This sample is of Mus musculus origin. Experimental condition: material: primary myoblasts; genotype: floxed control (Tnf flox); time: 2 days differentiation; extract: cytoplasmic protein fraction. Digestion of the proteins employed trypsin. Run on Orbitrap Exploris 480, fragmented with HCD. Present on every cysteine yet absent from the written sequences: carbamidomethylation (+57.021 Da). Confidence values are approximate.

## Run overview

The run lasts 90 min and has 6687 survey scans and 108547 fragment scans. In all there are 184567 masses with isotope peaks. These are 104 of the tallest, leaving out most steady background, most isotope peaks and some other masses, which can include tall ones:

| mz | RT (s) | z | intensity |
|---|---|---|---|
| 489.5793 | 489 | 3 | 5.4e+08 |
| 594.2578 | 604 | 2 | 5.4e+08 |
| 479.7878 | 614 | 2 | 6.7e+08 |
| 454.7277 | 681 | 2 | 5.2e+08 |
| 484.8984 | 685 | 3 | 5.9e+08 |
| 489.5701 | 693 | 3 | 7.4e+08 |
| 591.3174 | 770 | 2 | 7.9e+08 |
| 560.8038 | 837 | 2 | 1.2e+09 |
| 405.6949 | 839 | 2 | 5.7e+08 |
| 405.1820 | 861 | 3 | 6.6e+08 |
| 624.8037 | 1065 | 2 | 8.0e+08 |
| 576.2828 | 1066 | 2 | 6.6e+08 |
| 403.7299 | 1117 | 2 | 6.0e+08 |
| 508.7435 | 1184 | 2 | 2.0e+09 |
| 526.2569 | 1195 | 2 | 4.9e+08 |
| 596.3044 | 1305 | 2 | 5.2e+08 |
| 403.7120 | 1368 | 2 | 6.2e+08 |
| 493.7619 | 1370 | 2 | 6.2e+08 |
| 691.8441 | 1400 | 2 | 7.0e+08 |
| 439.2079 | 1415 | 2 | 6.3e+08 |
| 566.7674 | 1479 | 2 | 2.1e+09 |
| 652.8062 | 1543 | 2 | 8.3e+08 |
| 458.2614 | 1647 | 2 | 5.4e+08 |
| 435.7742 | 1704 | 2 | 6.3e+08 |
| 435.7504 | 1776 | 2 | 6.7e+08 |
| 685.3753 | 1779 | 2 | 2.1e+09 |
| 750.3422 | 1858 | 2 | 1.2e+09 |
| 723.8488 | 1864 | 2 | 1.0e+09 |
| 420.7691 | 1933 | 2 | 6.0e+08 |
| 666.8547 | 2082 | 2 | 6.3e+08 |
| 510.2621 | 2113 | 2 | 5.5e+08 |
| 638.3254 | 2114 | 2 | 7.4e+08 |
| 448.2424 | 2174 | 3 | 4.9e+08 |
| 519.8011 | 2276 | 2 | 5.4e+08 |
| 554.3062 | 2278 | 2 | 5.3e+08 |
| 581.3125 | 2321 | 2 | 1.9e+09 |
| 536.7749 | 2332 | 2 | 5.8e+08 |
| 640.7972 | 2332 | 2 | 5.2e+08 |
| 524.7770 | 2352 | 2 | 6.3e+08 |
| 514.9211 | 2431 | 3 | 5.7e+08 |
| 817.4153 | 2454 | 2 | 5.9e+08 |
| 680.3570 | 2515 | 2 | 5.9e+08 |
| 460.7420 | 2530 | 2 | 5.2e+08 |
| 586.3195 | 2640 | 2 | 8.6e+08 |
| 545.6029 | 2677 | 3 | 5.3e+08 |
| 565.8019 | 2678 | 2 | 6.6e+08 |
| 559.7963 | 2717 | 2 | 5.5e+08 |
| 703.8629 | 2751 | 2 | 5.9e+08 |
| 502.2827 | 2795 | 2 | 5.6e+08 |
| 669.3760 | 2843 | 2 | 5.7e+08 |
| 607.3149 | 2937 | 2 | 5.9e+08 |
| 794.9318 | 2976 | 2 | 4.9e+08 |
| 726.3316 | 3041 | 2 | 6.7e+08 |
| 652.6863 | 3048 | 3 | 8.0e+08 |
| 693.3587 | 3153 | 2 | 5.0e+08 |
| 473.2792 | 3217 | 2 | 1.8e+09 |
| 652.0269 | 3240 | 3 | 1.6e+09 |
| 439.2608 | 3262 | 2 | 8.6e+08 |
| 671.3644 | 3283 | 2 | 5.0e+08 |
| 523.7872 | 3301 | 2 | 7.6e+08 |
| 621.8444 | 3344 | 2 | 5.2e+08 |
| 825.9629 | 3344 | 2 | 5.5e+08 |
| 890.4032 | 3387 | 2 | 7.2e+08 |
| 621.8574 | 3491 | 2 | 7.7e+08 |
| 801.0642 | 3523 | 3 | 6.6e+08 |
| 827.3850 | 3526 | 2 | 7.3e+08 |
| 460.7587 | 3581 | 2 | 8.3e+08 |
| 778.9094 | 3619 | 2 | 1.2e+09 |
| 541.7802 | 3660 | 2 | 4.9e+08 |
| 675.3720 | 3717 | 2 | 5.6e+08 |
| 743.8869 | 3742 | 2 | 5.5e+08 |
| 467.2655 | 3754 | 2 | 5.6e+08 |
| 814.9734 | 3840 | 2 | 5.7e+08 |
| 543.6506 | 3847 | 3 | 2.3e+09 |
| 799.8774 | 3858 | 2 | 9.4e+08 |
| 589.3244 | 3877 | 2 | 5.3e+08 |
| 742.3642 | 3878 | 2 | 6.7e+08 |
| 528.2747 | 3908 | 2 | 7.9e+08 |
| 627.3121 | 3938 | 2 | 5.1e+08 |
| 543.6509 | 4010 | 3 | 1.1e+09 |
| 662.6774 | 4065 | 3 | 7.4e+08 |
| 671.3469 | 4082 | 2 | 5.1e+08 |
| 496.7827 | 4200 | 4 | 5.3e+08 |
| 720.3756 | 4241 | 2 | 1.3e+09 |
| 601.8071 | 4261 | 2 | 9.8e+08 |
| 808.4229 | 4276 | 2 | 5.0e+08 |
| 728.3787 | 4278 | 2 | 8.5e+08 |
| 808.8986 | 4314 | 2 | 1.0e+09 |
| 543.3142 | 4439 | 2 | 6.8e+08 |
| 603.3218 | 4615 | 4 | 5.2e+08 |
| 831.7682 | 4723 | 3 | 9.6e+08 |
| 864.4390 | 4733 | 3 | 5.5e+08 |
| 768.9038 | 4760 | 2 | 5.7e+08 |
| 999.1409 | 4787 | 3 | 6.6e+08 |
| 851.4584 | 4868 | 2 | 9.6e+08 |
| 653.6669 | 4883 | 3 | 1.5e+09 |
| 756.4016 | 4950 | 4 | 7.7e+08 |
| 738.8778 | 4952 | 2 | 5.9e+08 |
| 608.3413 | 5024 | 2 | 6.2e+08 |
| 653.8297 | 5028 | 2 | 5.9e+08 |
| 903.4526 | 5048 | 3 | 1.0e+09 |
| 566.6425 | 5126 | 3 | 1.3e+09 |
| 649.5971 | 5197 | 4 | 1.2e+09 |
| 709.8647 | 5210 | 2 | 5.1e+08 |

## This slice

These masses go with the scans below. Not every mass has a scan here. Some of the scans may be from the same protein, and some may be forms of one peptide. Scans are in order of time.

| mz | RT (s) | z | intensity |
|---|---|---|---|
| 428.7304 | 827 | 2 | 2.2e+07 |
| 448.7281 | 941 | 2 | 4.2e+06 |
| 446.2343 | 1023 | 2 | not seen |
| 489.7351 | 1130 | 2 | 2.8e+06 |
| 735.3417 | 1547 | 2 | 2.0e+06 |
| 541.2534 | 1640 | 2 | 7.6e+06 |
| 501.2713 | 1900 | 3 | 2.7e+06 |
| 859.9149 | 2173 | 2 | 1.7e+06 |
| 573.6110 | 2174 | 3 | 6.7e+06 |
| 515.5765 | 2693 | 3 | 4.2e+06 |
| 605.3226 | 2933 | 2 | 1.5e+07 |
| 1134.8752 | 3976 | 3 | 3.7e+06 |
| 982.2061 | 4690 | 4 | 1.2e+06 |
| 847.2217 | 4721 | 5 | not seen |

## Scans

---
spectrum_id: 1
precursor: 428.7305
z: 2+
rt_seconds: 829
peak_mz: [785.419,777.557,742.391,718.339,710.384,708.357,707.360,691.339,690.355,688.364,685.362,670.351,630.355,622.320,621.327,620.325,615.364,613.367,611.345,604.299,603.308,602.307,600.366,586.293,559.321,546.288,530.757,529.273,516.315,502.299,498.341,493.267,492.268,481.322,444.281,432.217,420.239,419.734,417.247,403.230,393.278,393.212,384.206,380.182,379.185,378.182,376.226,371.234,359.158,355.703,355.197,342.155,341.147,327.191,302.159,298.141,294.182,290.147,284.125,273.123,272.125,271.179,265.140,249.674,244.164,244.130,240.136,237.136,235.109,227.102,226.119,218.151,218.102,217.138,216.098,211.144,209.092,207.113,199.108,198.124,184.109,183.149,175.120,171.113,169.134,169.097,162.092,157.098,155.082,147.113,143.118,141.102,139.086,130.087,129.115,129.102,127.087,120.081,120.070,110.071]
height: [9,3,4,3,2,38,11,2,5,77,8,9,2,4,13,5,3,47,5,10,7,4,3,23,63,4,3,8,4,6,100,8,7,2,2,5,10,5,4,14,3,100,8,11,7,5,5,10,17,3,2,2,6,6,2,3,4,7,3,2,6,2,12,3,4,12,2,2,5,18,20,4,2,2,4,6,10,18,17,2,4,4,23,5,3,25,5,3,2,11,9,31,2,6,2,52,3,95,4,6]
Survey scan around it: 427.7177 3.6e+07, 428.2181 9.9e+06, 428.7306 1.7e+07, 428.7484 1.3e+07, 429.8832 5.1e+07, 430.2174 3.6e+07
Peptide matches:
#1 APEGVIDR, high
Fragment assignments: 129.115: Imm-R | 141.102: a2 | 169.097: b2 | 175.120: y1 | 273.123: y2-NH3 | 284.125: int. PEG | 290.147: y2 | 298.141: b3 | 384.206: y7-H2O^2 | 393.212: y7^2 | 403.230: y3 | 502.299: y4 | 559.321: y5 | 670.351: y6-H2O | 688.364: y6 | 785.419: y7

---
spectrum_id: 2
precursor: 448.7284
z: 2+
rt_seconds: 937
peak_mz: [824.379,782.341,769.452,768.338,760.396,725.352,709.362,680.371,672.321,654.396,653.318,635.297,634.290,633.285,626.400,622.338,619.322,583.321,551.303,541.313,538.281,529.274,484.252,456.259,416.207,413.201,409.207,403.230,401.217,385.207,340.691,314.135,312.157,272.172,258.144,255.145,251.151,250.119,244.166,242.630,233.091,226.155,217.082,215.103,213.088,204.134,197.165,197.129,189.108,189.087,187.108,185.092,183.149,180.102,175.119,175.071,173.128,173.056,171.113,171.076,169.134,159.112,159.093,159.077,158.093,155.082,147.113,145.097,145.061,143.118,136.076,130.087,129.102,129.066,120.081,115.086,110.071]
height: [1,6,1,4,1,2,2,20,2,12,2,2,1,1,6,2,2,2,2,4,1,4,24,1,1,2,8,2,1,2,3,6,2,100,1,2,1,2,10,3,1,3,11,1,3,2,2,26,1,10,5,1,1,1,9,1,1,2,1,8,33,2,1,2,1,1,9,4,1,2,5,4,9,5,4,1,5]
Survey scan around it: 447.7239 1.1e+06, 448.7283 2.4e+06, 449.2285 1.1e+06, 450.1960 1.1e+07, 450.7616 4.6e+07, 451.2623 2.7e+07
Peptide matches:
#1 TDPVPDPR, fairly high
Fragment assignments: 158.093: y1-NH3 | 169.134: int. PV-CO | 175.119: y1 | 185.092: int. DP-CO | 189.087: a2 | 197.129: int. PV | 213.088: int. DP | 217.082: b2 | 242.630: y4^2 | 255.145: y2-NH3 | 272.172: y2 | 312.157: int. DPV | 314.135: b3 | 340.691: y6^2 | 385.207: a4 | 409.207: int. DPVP | 413.201: b4 | 484.252: y4 | 583.321: y5 | 680.371: y6

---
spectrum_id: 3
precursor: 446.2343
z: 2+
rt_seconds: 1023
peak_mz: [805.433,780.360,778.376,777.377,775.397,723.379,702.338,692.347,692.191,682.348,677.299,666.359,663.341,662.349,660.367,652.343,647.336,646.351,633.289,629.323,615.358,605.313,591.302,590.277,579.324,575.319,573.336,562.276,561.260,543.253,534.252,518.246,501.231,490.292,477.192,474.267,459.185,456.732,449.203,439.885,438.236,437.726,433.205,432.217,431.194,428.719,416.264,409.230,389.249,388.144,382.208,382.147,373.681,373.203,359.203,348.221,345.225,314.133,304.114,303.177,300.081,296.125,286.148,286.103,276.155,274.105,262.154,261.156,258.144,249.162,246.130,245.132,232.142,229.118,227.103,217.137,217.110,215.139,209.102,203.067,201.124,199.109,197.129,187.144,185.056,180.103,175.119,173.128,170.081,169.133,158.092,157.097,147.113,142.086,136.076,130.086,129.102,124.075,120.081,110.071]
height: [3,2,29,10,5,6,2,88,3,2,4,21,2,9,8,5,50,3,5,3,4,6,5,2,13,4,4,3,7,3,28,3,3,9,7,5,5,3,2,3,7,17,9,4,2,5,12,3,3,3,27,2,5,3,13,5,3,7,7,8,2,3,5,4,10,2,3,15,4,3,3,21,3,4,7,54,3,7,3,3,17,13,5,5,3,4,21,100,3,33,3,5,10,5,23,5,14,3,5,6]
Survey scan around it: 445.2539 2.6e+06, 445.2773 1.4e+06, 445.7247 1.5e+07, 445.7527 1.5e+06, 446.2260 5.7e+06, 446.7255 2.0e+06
Peptide matches:
#1 IMITGDNK, high
Fragment assignments: 129.102: y1-H2O | 130.086: y1-NH3 | 147.113: y1 | 217.137: a2 | 245.132: b2 | 261.156: y2 | 274.105: int. TGD | 388.144: int. TGDN | 433.205: y4 | 437.726: parent-NH3^2 | 534.252: y5 | 629.323: y6-H2O | 647.336: y6 | 778.376: y7

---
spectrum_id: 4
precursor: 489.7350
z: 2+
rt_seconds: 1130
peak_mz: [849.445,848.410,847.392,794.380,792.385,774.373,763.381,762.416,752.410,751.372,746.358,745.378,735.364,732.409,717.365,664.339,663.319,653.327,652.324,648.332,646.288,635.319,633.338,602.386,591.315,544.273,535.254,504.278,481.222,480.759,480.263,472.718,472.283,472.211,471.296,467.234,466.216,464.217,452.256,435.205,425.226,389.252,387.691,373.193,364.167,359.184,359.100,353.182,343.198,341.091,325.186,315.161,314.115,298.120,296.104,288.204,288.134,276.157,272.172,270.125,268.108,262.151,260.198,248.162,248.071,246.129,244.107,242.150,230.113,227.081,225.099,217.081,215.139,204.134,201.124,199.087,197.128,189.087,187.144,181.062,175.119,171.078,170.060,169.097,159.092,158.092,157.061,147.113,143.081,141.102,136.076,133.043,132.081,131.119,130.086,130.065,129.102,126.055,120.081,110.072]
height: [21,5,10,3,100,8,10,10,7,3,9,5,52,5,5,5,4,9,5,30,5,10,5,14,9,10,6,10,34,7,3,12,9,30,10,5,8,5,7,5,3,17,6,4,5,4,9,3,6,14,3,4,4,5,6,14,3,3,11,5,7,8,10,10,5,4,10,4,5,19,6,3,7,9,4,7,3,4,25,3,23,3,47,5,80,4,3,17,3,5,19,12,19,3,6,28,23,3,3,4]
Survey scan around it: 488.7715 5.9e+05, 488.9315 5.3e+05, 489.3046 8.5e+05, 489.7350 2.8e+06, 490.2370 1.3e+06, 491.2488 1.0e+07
Peptide matches:
#1 WGSGSDTLR, high
Fragment assignments: 158.092: y1-NH3 | 159.092: Imm-W | 175.119: y1 | 244.107: b2 | 288.204: y2 | 359.184: y7-H2O^2 | 387.691: y8-H2O^2 | 389.252: y3 | 481.222: parent-NH3^2 | 504.278: y4 | 591.315: y5 | 648.332: y6 | 735.364: y7 | 774.373: y8-H2O | 792.385: y8

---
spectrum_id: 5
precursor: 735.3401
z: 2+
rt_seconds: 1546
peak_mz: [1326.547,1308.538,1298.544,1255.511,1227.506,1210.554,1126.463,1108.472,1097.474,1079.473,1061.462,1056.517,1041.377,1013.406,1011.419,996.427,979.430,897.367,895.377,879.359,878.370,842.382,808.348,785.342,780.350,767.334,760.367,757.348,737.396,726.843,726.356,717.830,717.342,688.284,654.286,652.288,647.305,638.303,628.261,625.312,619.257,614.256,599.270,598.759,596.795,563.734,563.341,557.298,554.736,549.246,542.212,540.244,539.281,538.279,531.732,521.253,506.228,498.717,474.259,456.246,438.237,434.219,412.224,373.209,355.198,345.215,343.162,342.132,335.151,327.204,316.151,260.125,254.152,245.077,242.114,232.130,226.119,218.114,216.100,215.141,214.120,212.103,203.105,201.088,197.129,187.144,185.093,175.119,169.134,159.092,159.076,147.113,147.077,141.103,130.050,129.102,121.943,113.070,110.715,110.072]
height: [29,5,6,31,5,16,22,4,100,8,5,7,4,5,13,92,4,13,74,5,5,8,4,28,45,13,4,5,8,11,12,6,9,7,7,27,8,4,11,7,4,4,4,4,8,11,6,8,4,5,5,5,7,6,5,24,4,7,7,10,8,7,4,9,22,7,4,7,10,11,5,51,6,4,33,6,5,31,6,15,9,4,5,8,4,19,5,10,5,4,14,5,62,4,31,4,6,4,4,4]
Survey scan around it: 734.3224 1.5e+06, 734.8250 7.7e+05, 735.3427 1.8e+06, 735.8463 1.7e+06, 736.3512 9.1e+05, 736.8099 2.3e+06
Peptide matches:
#1 TGTLTTN(+0.98)QMSVCR, high
Fragment assignments: 159.076: b2 | 175.119: y1 | 185.093: int. TT-H2O | 187.144: int. TL-CO | 197.129: int. TL-H2O | 203.105: int. TT | 215.141: int. TL | 232.130: a3 | 242.114: b3-H2O | 260.125: b3 | 335.151: y2 | 345.215: a4 | 355.198: b4-H2O | 373.209: b4 | 434.219: y3 | 456.246: b5-H2O | 474.259: b5 | 498.717: y8^2 | 521.253: y4 | 549.246: y9^2 | 557.298: b6-H2O | 647.305: y11-H2O^2 | 652.288: y5 | 780.350: y6 | 895.377: y7 | 996.427: y8 | 1079.473: y9-H2O | 1097.474: y9 | 1210.554: y10

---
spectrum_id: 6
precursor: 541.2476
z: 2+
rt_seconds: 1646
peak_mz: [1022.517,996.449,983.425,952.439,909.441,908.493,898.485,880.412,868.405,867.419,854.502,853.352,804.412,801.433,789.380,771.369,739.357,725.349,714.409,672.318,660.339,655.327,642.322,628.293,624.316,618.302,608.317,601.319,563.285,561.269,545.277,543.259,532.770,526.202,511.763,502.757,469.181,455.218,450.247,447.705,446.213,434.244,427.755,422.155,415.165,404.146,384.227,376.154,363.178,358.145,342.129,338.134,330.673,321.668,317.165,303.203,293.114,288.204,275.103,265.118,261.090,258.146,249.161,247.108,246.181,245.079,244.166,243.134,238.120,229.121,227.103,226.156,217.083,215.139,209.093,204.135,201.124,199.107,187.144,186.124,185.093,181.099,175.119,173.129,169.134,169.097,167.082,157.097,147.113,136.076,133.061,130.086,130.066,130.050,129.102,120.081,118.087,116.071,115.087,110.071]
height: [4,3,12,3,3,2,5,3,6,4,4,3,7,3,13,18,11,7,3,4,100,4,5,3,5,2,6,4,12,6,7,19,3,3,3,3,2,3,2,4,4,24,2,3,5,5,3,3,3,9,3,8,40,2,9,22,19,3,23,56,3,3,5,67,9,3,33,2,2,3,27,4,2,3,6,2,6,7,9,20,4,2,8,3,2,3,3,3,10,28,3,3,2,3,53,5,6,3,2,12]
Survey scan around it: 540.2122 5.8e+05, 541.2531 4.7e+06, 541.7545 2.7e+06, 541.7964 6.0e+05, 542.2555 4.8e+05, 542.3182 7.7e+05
Peptide matches:
#1 EYEPEMGKV, high
Fragment assignments: 118.087: y1 | 136.076: Imm-Y | 186.124: int. GK | 199.107: int. EP-CO | 209.093: int. EP-H2O | 227.103: int. EP | 246.181: y2 | 261.090: int. EM | 265.118: a2 | 275.103: b2-H2O | 293.114: b2 | 303.203: y3 | 317.165: int. MGK | 321.668: y6-H2O^2 | 330.673: y6^2 | 358.145: int. PEM | 404.146: b3-H2O | 415.165: int. PEMG | 422.155: b3 | 434.244: y4 | 543.259: int. PEMGK | 545.277: y5-H2O | 563.285: y5 | 642.322: y6-H2O | 660.339: y6 | 771.369: y7-H2O | 789.380: y7 | 952.439: y8

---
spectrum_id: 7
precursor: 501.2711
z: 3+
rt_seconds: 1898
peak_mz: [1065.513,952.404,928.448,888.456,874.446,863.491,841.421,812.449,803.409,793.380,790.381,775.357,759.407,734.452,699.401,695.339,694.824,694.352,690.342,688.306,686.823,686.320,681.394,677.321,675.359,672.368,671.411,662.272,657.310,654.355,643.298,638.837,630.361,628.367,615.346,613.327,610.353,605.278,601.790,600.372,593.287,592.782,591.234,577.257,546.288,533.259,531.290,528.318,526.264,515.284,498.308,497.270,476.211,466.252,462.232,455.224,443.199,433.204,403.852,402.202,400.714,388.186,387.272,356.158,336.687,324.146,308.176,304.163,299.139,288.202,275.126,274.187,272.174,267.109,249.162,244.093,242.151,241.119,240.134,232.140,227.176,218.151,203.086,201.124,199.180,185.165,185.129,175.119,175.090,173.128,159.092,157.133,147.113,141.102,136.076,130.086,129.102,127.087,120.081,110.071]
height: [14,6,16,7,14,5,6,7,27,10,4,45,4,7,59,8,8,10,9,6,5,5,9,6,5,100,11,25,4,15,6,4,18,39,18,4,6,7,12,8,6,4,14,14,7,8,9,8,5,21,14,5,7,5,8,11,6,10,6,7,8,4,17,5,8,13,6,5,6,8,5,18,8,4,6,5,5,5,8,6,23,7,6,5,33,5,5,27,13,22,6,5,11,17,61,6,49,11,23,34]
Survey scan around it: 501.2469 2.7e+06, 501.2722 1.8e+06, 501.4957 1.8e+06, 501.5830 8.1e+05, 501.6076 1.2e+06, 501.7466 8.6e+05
Peptide matches:
#1 KSEIGIAMGSGT(-18.01)AVAK, medium
#2 KSEIGIAMGS(-18.01)GTAVAK, very low
These differ only in where the modification sits.
Fragment assignments (first sequence): 129.102: y1-H2O | 130.086: y1-NH3 | 147.113: y1 | 201.124: y2-NH3 | 218.151: y2 | 242.151: int. GIA | 308.176: y7^2 | 336.687: y8^2 | 402.202: y9^2 | 497.270: b5-H2O | 515.284: b5 | 528.318: y6 | 600.372: a6 | 610.353: b6-H2O | 615.346: y7 | 628.367: b6 | 654.355: y8-H2O | 671.411: a7 | 672.368: y8 | 681.394: b7-H2O | 699.401: b7 | 803.409: y9 | 874.446: y10

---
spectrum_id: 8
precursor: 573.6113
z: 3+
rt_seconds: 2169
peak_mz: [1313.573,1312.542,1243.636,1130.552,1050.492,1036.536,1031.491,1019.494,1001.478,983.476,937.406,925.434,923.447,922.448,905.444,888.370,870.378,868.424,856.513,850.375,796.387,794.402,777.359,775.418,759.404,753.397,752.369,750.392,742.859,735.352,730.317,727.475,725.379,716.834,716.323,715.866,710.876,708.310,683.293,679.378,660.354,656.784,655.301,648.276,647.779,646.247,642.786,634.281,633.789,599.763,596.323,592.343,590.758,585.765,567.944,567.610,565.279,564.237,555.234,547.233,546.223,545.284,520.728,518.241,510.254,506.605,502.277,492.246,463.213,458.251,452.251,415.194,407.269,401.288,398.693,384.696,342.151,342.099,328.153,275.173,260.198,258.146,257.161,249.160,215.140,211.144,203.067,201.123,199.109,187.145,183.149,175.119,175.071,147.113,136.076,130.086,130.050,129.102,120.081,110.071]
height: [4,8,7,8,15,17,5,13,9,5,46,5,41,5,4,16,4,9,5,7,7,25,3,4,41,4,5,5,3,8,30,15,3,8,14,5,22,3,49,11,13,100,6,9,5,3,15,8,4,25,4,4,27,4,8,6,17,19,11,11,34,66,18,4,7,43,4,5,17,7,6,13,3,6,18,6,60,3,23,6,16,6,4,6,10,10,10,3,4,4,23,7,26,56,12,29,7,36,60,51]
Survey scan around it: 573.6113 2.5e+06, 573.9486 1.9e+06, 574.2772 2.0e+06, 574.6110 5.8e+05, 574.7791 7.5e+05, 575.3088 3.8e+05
Peptide matches:
#1 REEMHLEDSANFIK, high
Fragment assignments: 110.071: Imm-H | 120.081: Imm-F | 129.102: y1-H2O | 130.086: y1-NH3 | 147.113: y1 | 175.071: int. DS-CO | 203.067: int. DS | 260.198: y2 | 342.151: b5^2 | 398.693: b6^2 | 407.269: y3 | 415.194: b3 | 463.213: b7^2 | 510.254: y9-NH3^2 | 520.728: b8^2 | 555.234: b9-H2O^2 | 564.237: b9^2 | 567.610: parent-H2O^3 | 567.944: parent-H2O^3 isotope | 590.758: b10-H2O^2 | 592.343: y5 | 599.763: b10^2 | 647.779: b11-H2O^2 | 648.276: b11-NH3^2 | 655.301: a5 | 656.784: b11^2 | 679.378: y6 | 683.293: b5 | 730.317: b12^2 | 794.402: y7 | 796.387: b6 | 905.444: y8-H2O | 923.447: y8 | 1019.494: y9-NH3 | 1036.536: y9

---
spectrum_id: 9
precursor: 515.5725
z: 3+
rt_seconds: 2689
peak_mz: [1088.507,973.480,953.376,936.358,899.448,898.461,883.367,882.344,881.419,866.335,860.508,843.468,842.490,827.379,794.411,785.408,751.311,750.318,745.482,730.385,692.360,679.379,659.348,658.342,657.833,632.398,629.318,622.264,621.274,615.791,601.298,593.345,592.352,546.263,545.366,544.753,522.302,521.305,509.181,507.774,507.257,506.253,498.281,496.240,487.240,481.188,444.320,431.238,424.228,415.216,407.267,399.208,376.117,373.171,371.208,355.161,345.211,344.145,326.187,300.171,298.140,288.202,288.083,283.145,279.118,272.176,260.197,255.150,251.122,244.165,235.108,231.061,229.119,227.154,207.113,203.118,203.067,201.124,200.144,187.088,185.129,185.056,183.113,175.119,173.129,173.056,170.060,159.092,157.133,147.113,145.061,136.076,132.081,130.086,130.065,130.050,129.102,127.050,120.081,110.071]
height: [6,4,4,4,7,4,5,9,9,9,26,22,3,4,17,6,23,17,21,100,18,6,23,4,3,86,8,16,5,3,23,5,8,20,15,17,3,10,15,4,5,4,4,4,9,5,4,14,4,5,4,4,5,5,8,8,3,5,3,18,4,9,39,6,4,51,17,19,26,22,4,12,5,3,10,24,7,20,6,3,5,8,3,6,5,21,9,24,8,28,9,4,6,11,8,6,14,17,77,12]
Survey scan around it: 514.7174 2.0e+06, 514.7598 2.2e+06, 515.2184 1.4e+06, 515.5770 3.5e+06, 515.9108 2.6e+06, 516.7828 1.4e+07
Peptide matches:
#1 EEMHLE(-18.01)DSANFIK, low
#2 EE(-18.01)MHLEDSANFIK, very low
#3 E(-18.01)EMHLEDSANFIK, very low
These differ only in where the modification sits.
Fragment assignments (first sequence): 110.071: Imm-H | 120.081: Imm-F | 129.102: y1-H2O | 130.086: y1-NH3 | 147.113: y1 | 260.197: y2 | 407.267: y3 | 509.181: b4-H2O | 521.305: y4 | 592.352: y5 | 622.264: b5-H2O | 679.379: y6 | 751.311: b6 | 794.411: y7 | 866.335: b7 | 953.376: b8

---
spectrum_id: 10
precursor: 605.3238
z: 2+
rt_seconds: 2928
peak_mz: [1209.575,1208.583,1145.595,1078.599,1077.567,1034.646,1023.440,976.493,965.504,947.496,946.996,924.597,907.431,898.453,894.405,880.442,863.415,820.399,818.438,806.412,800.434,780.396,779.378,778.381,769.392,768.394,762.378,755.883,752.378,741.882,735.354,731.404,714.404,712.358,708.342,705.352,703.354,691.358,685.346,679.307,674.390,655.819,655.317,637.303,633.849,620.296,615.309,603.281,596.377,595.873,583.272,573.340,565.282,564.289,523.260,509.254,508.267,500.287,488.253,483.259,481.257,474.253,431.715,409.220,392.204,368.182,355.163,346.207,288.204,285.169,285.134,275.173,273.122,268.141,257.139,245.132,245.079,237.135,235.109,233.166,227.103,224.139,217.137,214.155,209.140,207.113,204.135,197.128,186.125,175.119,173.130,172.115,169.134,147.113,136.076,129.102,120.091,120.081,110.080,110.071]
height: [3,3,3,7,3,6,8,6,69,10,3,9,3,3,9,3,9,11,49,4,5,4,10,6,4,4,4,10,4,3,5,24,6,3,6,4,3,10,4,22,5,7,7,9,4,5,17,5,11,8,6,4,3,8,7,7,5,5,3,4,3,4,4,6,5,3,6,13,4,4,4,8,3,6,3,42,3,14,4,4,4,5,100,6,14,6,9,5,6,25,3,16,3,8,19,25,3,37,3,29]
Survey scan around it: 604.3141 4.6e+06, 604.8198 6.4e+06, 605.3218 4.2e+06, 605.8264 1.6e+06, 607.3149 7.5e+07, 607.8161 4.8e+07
Peptide matches:
#1 MLFSGTNIAAGK, fairly high
Fragment assignments: 120.081: Imm-F | 129.102: y1-H2O | 147.113: y1 | 186.125: y2-H2O | 204.135: y2 | 207.113: int. FS-CO | 217.137: a2 | 235.109: int. FS | 245.132: b2 | 273.122: int. GTN | 275.173: y3 | 346.207: y4 | 392.204: b3 | 474.253: y10-H2O^2 | 483.259: y10^2 | 573.340: y6 | 637.303: b6 | 674.390: y7 | 731.404: y8 | 800.434: y9-H2O | 818.438: y9 | 947.496: y10-H2O | 965.504: y10 | 1078.599: y11

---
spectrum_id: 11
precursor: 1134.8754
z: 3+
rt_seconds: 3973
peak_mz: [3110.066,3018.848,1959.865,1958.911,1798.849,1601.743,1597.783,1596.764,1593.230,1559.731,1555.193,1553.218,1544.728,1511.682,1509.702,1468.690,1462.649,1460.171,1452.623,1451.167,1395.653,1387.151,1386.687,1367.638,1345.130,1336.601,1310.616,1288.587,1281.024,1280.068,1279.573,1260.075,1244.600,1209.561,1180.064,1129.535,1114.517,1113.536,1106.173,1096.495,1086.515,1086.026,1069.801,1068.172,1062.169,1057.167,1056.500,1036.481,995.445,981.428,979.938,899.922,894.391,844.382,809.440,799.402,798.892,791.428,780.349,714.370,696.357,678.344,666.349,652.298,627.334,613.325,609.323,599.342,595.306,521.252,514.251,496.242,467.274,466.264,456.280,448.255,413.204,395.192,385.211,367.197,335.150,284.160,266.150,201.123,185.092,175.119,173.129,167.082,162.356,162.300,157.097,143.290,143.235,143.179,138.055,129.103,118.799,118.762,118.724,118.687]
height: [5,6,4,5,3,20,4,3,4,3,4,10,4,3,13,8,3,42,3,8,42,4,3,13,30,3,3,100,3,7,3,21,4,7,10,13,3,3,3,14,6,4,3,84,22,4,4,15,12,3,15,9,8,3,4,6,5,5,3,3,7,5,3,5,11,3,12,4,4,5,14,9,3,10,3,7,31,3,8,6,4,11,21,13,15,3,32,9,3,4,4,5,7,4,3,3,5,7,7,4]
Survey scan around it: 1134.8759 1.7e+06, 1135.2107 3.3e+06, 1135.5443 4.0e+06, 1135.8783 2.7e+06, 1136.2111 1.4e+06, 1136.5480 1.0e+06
Compared with scan 5, this peptide measures about 1932.94 Da heavier. Shared peaks include that scan's y1, y2, y4, y5 and y6.
Peptide matches:
#1 SLPSVETLGCTSVICSDKTGTLTTNQMSVCR, high
Fragment assignments: 157.097: int. PS-CO | 167.082: int. PS-H2O | 173.129: a2 | 175.119: y1 | 185.092: int. PS | 201.123: b2 | 266.150: int. PSV-H2O | 284.160: int. PSV | 335.150: y2 | 367.197: b4-H2O | 385.211: b4 | 413.204: int. PSVE | 466.264: b5-H2O | 514.251: int. PSVET | 521.252: y4 | 595.306: b6-H2O | 613.325: b6 | 627.334: int. PSVETL | 652.298: y5 | 696.357: b7-H2O | 714.370: b7 | 780.349: y6 | 798.892: y14^2 | 809.440: b8-H2O | 894.391: y7 | 899.922: y16^2 | 979.938: y17^2 | 995.445: y8 | 1036.481: y18^2 | 1068.172: y29^3 | 1086.026: y19^2 | 1096.495: y9 | 1129.535: y20^2 | 1180.064: y21^2 | 1209.561: y10 | 1260.075: y22^2 | 1279.573: y23-H2O^2 | 1280.068: y23-NH3^2 | 1288.587: y23^2 | 1310.616: y11 | 1336.601: y24-NH3^2 | 1345.130: y24^2 | 1367.638: y12 | 1387.151: y25-NH3^2 | 1395.653: y25^2 | 1451.167: y26-H2O^2 | 1460.171: y26^2 | 1468.690: y13 | 1509.702: y27^2 | 1544.728: y28-NH3^2 | 1553.218: y28^2 | 1593.230: y29-NH3^2 | 1596.764: y14 | 1601.743: y29^2 | 1798.849: y16 | 1958.911: y17

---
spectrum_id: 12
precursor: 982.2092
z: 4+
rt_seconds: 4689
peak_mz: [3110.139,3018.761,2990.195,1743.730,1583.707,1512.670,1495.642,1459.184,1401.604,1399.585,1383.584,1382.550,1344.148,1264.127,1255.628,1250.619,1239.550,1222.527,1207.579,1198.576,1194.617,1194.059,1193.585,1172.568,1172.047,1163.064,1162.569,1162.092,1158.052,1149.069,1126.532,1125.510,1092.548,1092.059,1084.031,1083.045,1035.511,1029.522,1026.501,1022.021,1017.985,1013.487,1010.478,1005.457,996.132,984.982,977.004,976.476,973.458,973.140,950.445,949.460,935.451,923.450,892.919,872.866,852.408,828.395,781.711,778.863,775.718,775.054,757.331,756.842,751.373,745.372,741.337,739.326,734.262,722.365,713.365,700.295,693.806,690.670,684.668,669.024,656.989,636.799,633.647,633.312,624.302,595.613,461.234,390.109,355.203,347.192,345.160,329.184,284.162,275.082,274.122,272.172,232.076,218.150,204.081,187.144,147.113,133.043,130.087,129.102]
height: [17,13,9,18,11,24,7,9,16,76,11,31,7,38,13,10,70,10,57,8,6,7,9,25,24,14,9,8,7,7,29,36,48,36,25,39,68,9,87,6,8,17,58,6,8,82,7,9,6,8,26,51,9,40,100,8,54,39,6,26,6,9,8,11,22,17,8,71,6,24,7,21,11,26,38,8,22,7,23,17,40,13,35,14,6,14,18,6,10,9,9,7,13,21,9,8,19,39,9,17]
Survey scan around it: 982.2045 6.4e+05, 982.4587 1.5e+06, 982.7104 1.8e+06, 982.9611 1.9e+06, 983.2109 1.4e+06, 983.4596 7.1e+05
Peptide matches:
#1 DDKPVKCHQYDGLVELATICALCNDSALDYNEAK, high
Fragment assignments: 129.102: y1-H2O | 130.087: y1-NH3 | 133.043: Imm-C(cam) | 147.113: y1 | 204.081: int. CA-CO | 218.150: y2 | 232.076: int. CA | 274.122: int. IC | 275.082: int. CN | 329.184: y3-H2O | 345.160: int. ICA | 347.192: y3 | 390.109: int. CND | 461.234: y4 | 595.613: b15^3 | 624.302: y5 | 633.312: b16^3 | 633.647: b16^3 isotope | 656.989: b17^3 | 690.670: b18^3 | 693.806: b11^2 | 700.295: y12^2 | 739.326: y6 | 756.842: y13^2 | 778.863: b13^2 | 781.711: b20^3 | 828.395: b14^2 | 852.408: y7 | 892.919: b15^2 | 923.450: y8 | 949.460: b16^2 | 976.476: b17-NH3^2 | 984.982: b17^2 | 1010.478: y9 | 1026.501: b18-H2O^2 | 1035.511: b18^2 | 1083.045: b19-H2O^2 | 1092.059: b19^2 | 1125.510: y10 | 1163.064: b20-H2O^2 | 1172.047: b20^2 | 1198.576: b21-H2O^2 | 1207.579: b21^2 | 1222.527: y11-NH3 | 1239.550: y11 | 1255.628: b22-NH3^2 | 1264.127: b22^2 | 1344.148: b23^2 | 1382.550: y12-NH3 | 1399.585: y12 | 1495.642: y13-NH3 | 1512.670: y13 | 1583.707: y14 | 1743.730: y15

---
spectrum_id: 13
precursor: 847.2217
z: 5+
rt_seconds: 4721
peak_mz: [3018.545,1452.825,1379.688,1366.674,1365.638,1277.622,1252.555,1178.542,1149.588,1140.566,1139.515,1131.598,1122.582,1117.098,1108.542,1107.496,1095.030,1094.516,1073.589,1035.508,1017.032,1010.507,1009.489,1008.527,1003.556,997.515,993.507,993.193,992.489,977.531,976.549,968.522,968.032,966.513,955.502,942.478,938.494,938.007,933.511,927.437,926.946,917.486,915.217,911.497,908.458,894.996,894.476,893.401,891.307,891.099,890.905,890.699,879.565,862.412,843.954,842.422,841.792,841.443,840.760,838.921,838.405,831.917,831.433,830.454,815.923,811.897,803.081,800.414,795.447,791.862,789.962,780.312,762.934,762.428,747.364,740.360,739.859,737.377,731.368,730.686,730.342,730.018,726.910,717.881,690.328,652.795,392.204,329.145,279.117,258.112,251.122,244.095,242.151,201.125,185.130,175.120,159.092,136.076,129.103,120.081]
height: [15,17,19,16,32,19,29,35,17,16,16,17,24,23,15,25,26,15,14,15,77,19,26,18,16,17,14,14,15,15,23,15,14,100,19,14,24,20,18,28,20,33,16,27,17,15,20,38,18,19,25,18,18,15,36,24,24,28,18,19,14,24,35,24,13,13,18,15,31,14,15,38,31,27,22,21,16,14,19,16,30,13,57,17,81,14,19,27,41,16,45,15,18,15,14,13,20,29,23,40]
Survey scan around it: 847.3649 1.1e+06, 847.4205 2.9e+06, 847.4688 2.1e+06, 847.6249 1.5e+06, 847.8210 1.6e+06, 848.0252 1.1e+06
Peptide matches:
#1 MFILDKVEGDTCSLNEFSITGSTYAPIGEVQKDDKPVK, fairly high
Fragment assignments: 120.081: Imm-F | 129.103: y1-H2O | 136.076: Imm-Y | 251.122: a2 | 279.117: b2 | 392.204: b3 | 726.910: y13^2 | 731.368: b6-NH3 | 762.428: y14^2 | 762.934: y14^2 isotope | 830.454: b7-NH3 | 843.954: y15^2 | 862.412: b15^2 | 894.476: y16^2 | 926.946: b16^2 | 938.007: y17^2 | 966.513: y18^2 | 1008.527: y19-NH3^2 | 1017.032: y19^2 | 1073.589: y20^2 | 1117.098: y21^2 | 1452.825: y13

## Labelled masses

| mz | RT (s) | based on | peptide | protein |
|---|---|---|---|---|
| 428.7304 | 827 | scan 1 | APEGVIDR | Atp2a2 (or a close relative) |
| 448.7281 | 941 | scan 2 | TDPVPDPR | Atp2a2 (or a close relative) |
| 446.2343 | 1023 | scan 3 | IMITGDNK | Atp2a2 (or a close relative) |
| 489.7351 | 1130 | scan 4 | WGSGSDTLR | Atp2a2 (or a close relative) |
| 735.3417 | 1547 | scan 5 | TGTLTTN(+0.98)QMSVCR | Atp2a2 (or a close relative) |
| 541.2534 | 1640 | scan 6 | EYEPEMGKV | Atp2a2 (or a close relative) |
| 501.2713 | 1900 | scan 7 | KSEIGIAMGSGT(-18.01)AVAK (site uncertain) | Atp2a2 |
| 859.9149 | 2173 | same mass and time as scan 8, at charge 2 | REEMHLEDSANFIK | Atp2a2 |
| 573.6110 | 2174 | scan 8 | REEMHLEDSANFIK | Atp2a2 |
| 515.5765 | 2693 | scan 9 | EEMHLE(-18.01)DSANFIK (site uncertain) | Atp2a2 |
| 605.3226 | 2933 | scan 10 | MLFSGTNIAAGK | Atp2a2 (or a close relative) |
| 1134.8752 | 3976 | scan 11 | SLPSVETLGCTSVICSDKTGTLTTNQMSVCR | Atp2a2 (or a close relative) |
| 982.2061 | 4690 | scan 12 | DDKPVKCHQYDGLVELATICALCNDSALDYNEAK | Atp2a2 |
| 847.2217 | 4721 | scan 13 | MFILDKVEGDTCSLNEFSITGSTYAPIGEVQKDDKPVK | Atp2a2 |

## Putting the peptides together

- Scans 1, 2, 3, 4, 5, 6, 7, 8, 9, 10, 11, 12 and 13: 13 peptides of Sarcoplasmic/endoplasmic reticulum calcium ATPase 2 (Atp2a2, O55143). These scans cover residues 121-129, 191-198, 207-218, 335-431, 516-523, 551-559, 572-585, 621-628 and 712-727 of its 1044 residues. 8 of the peptides could also come from a close relative.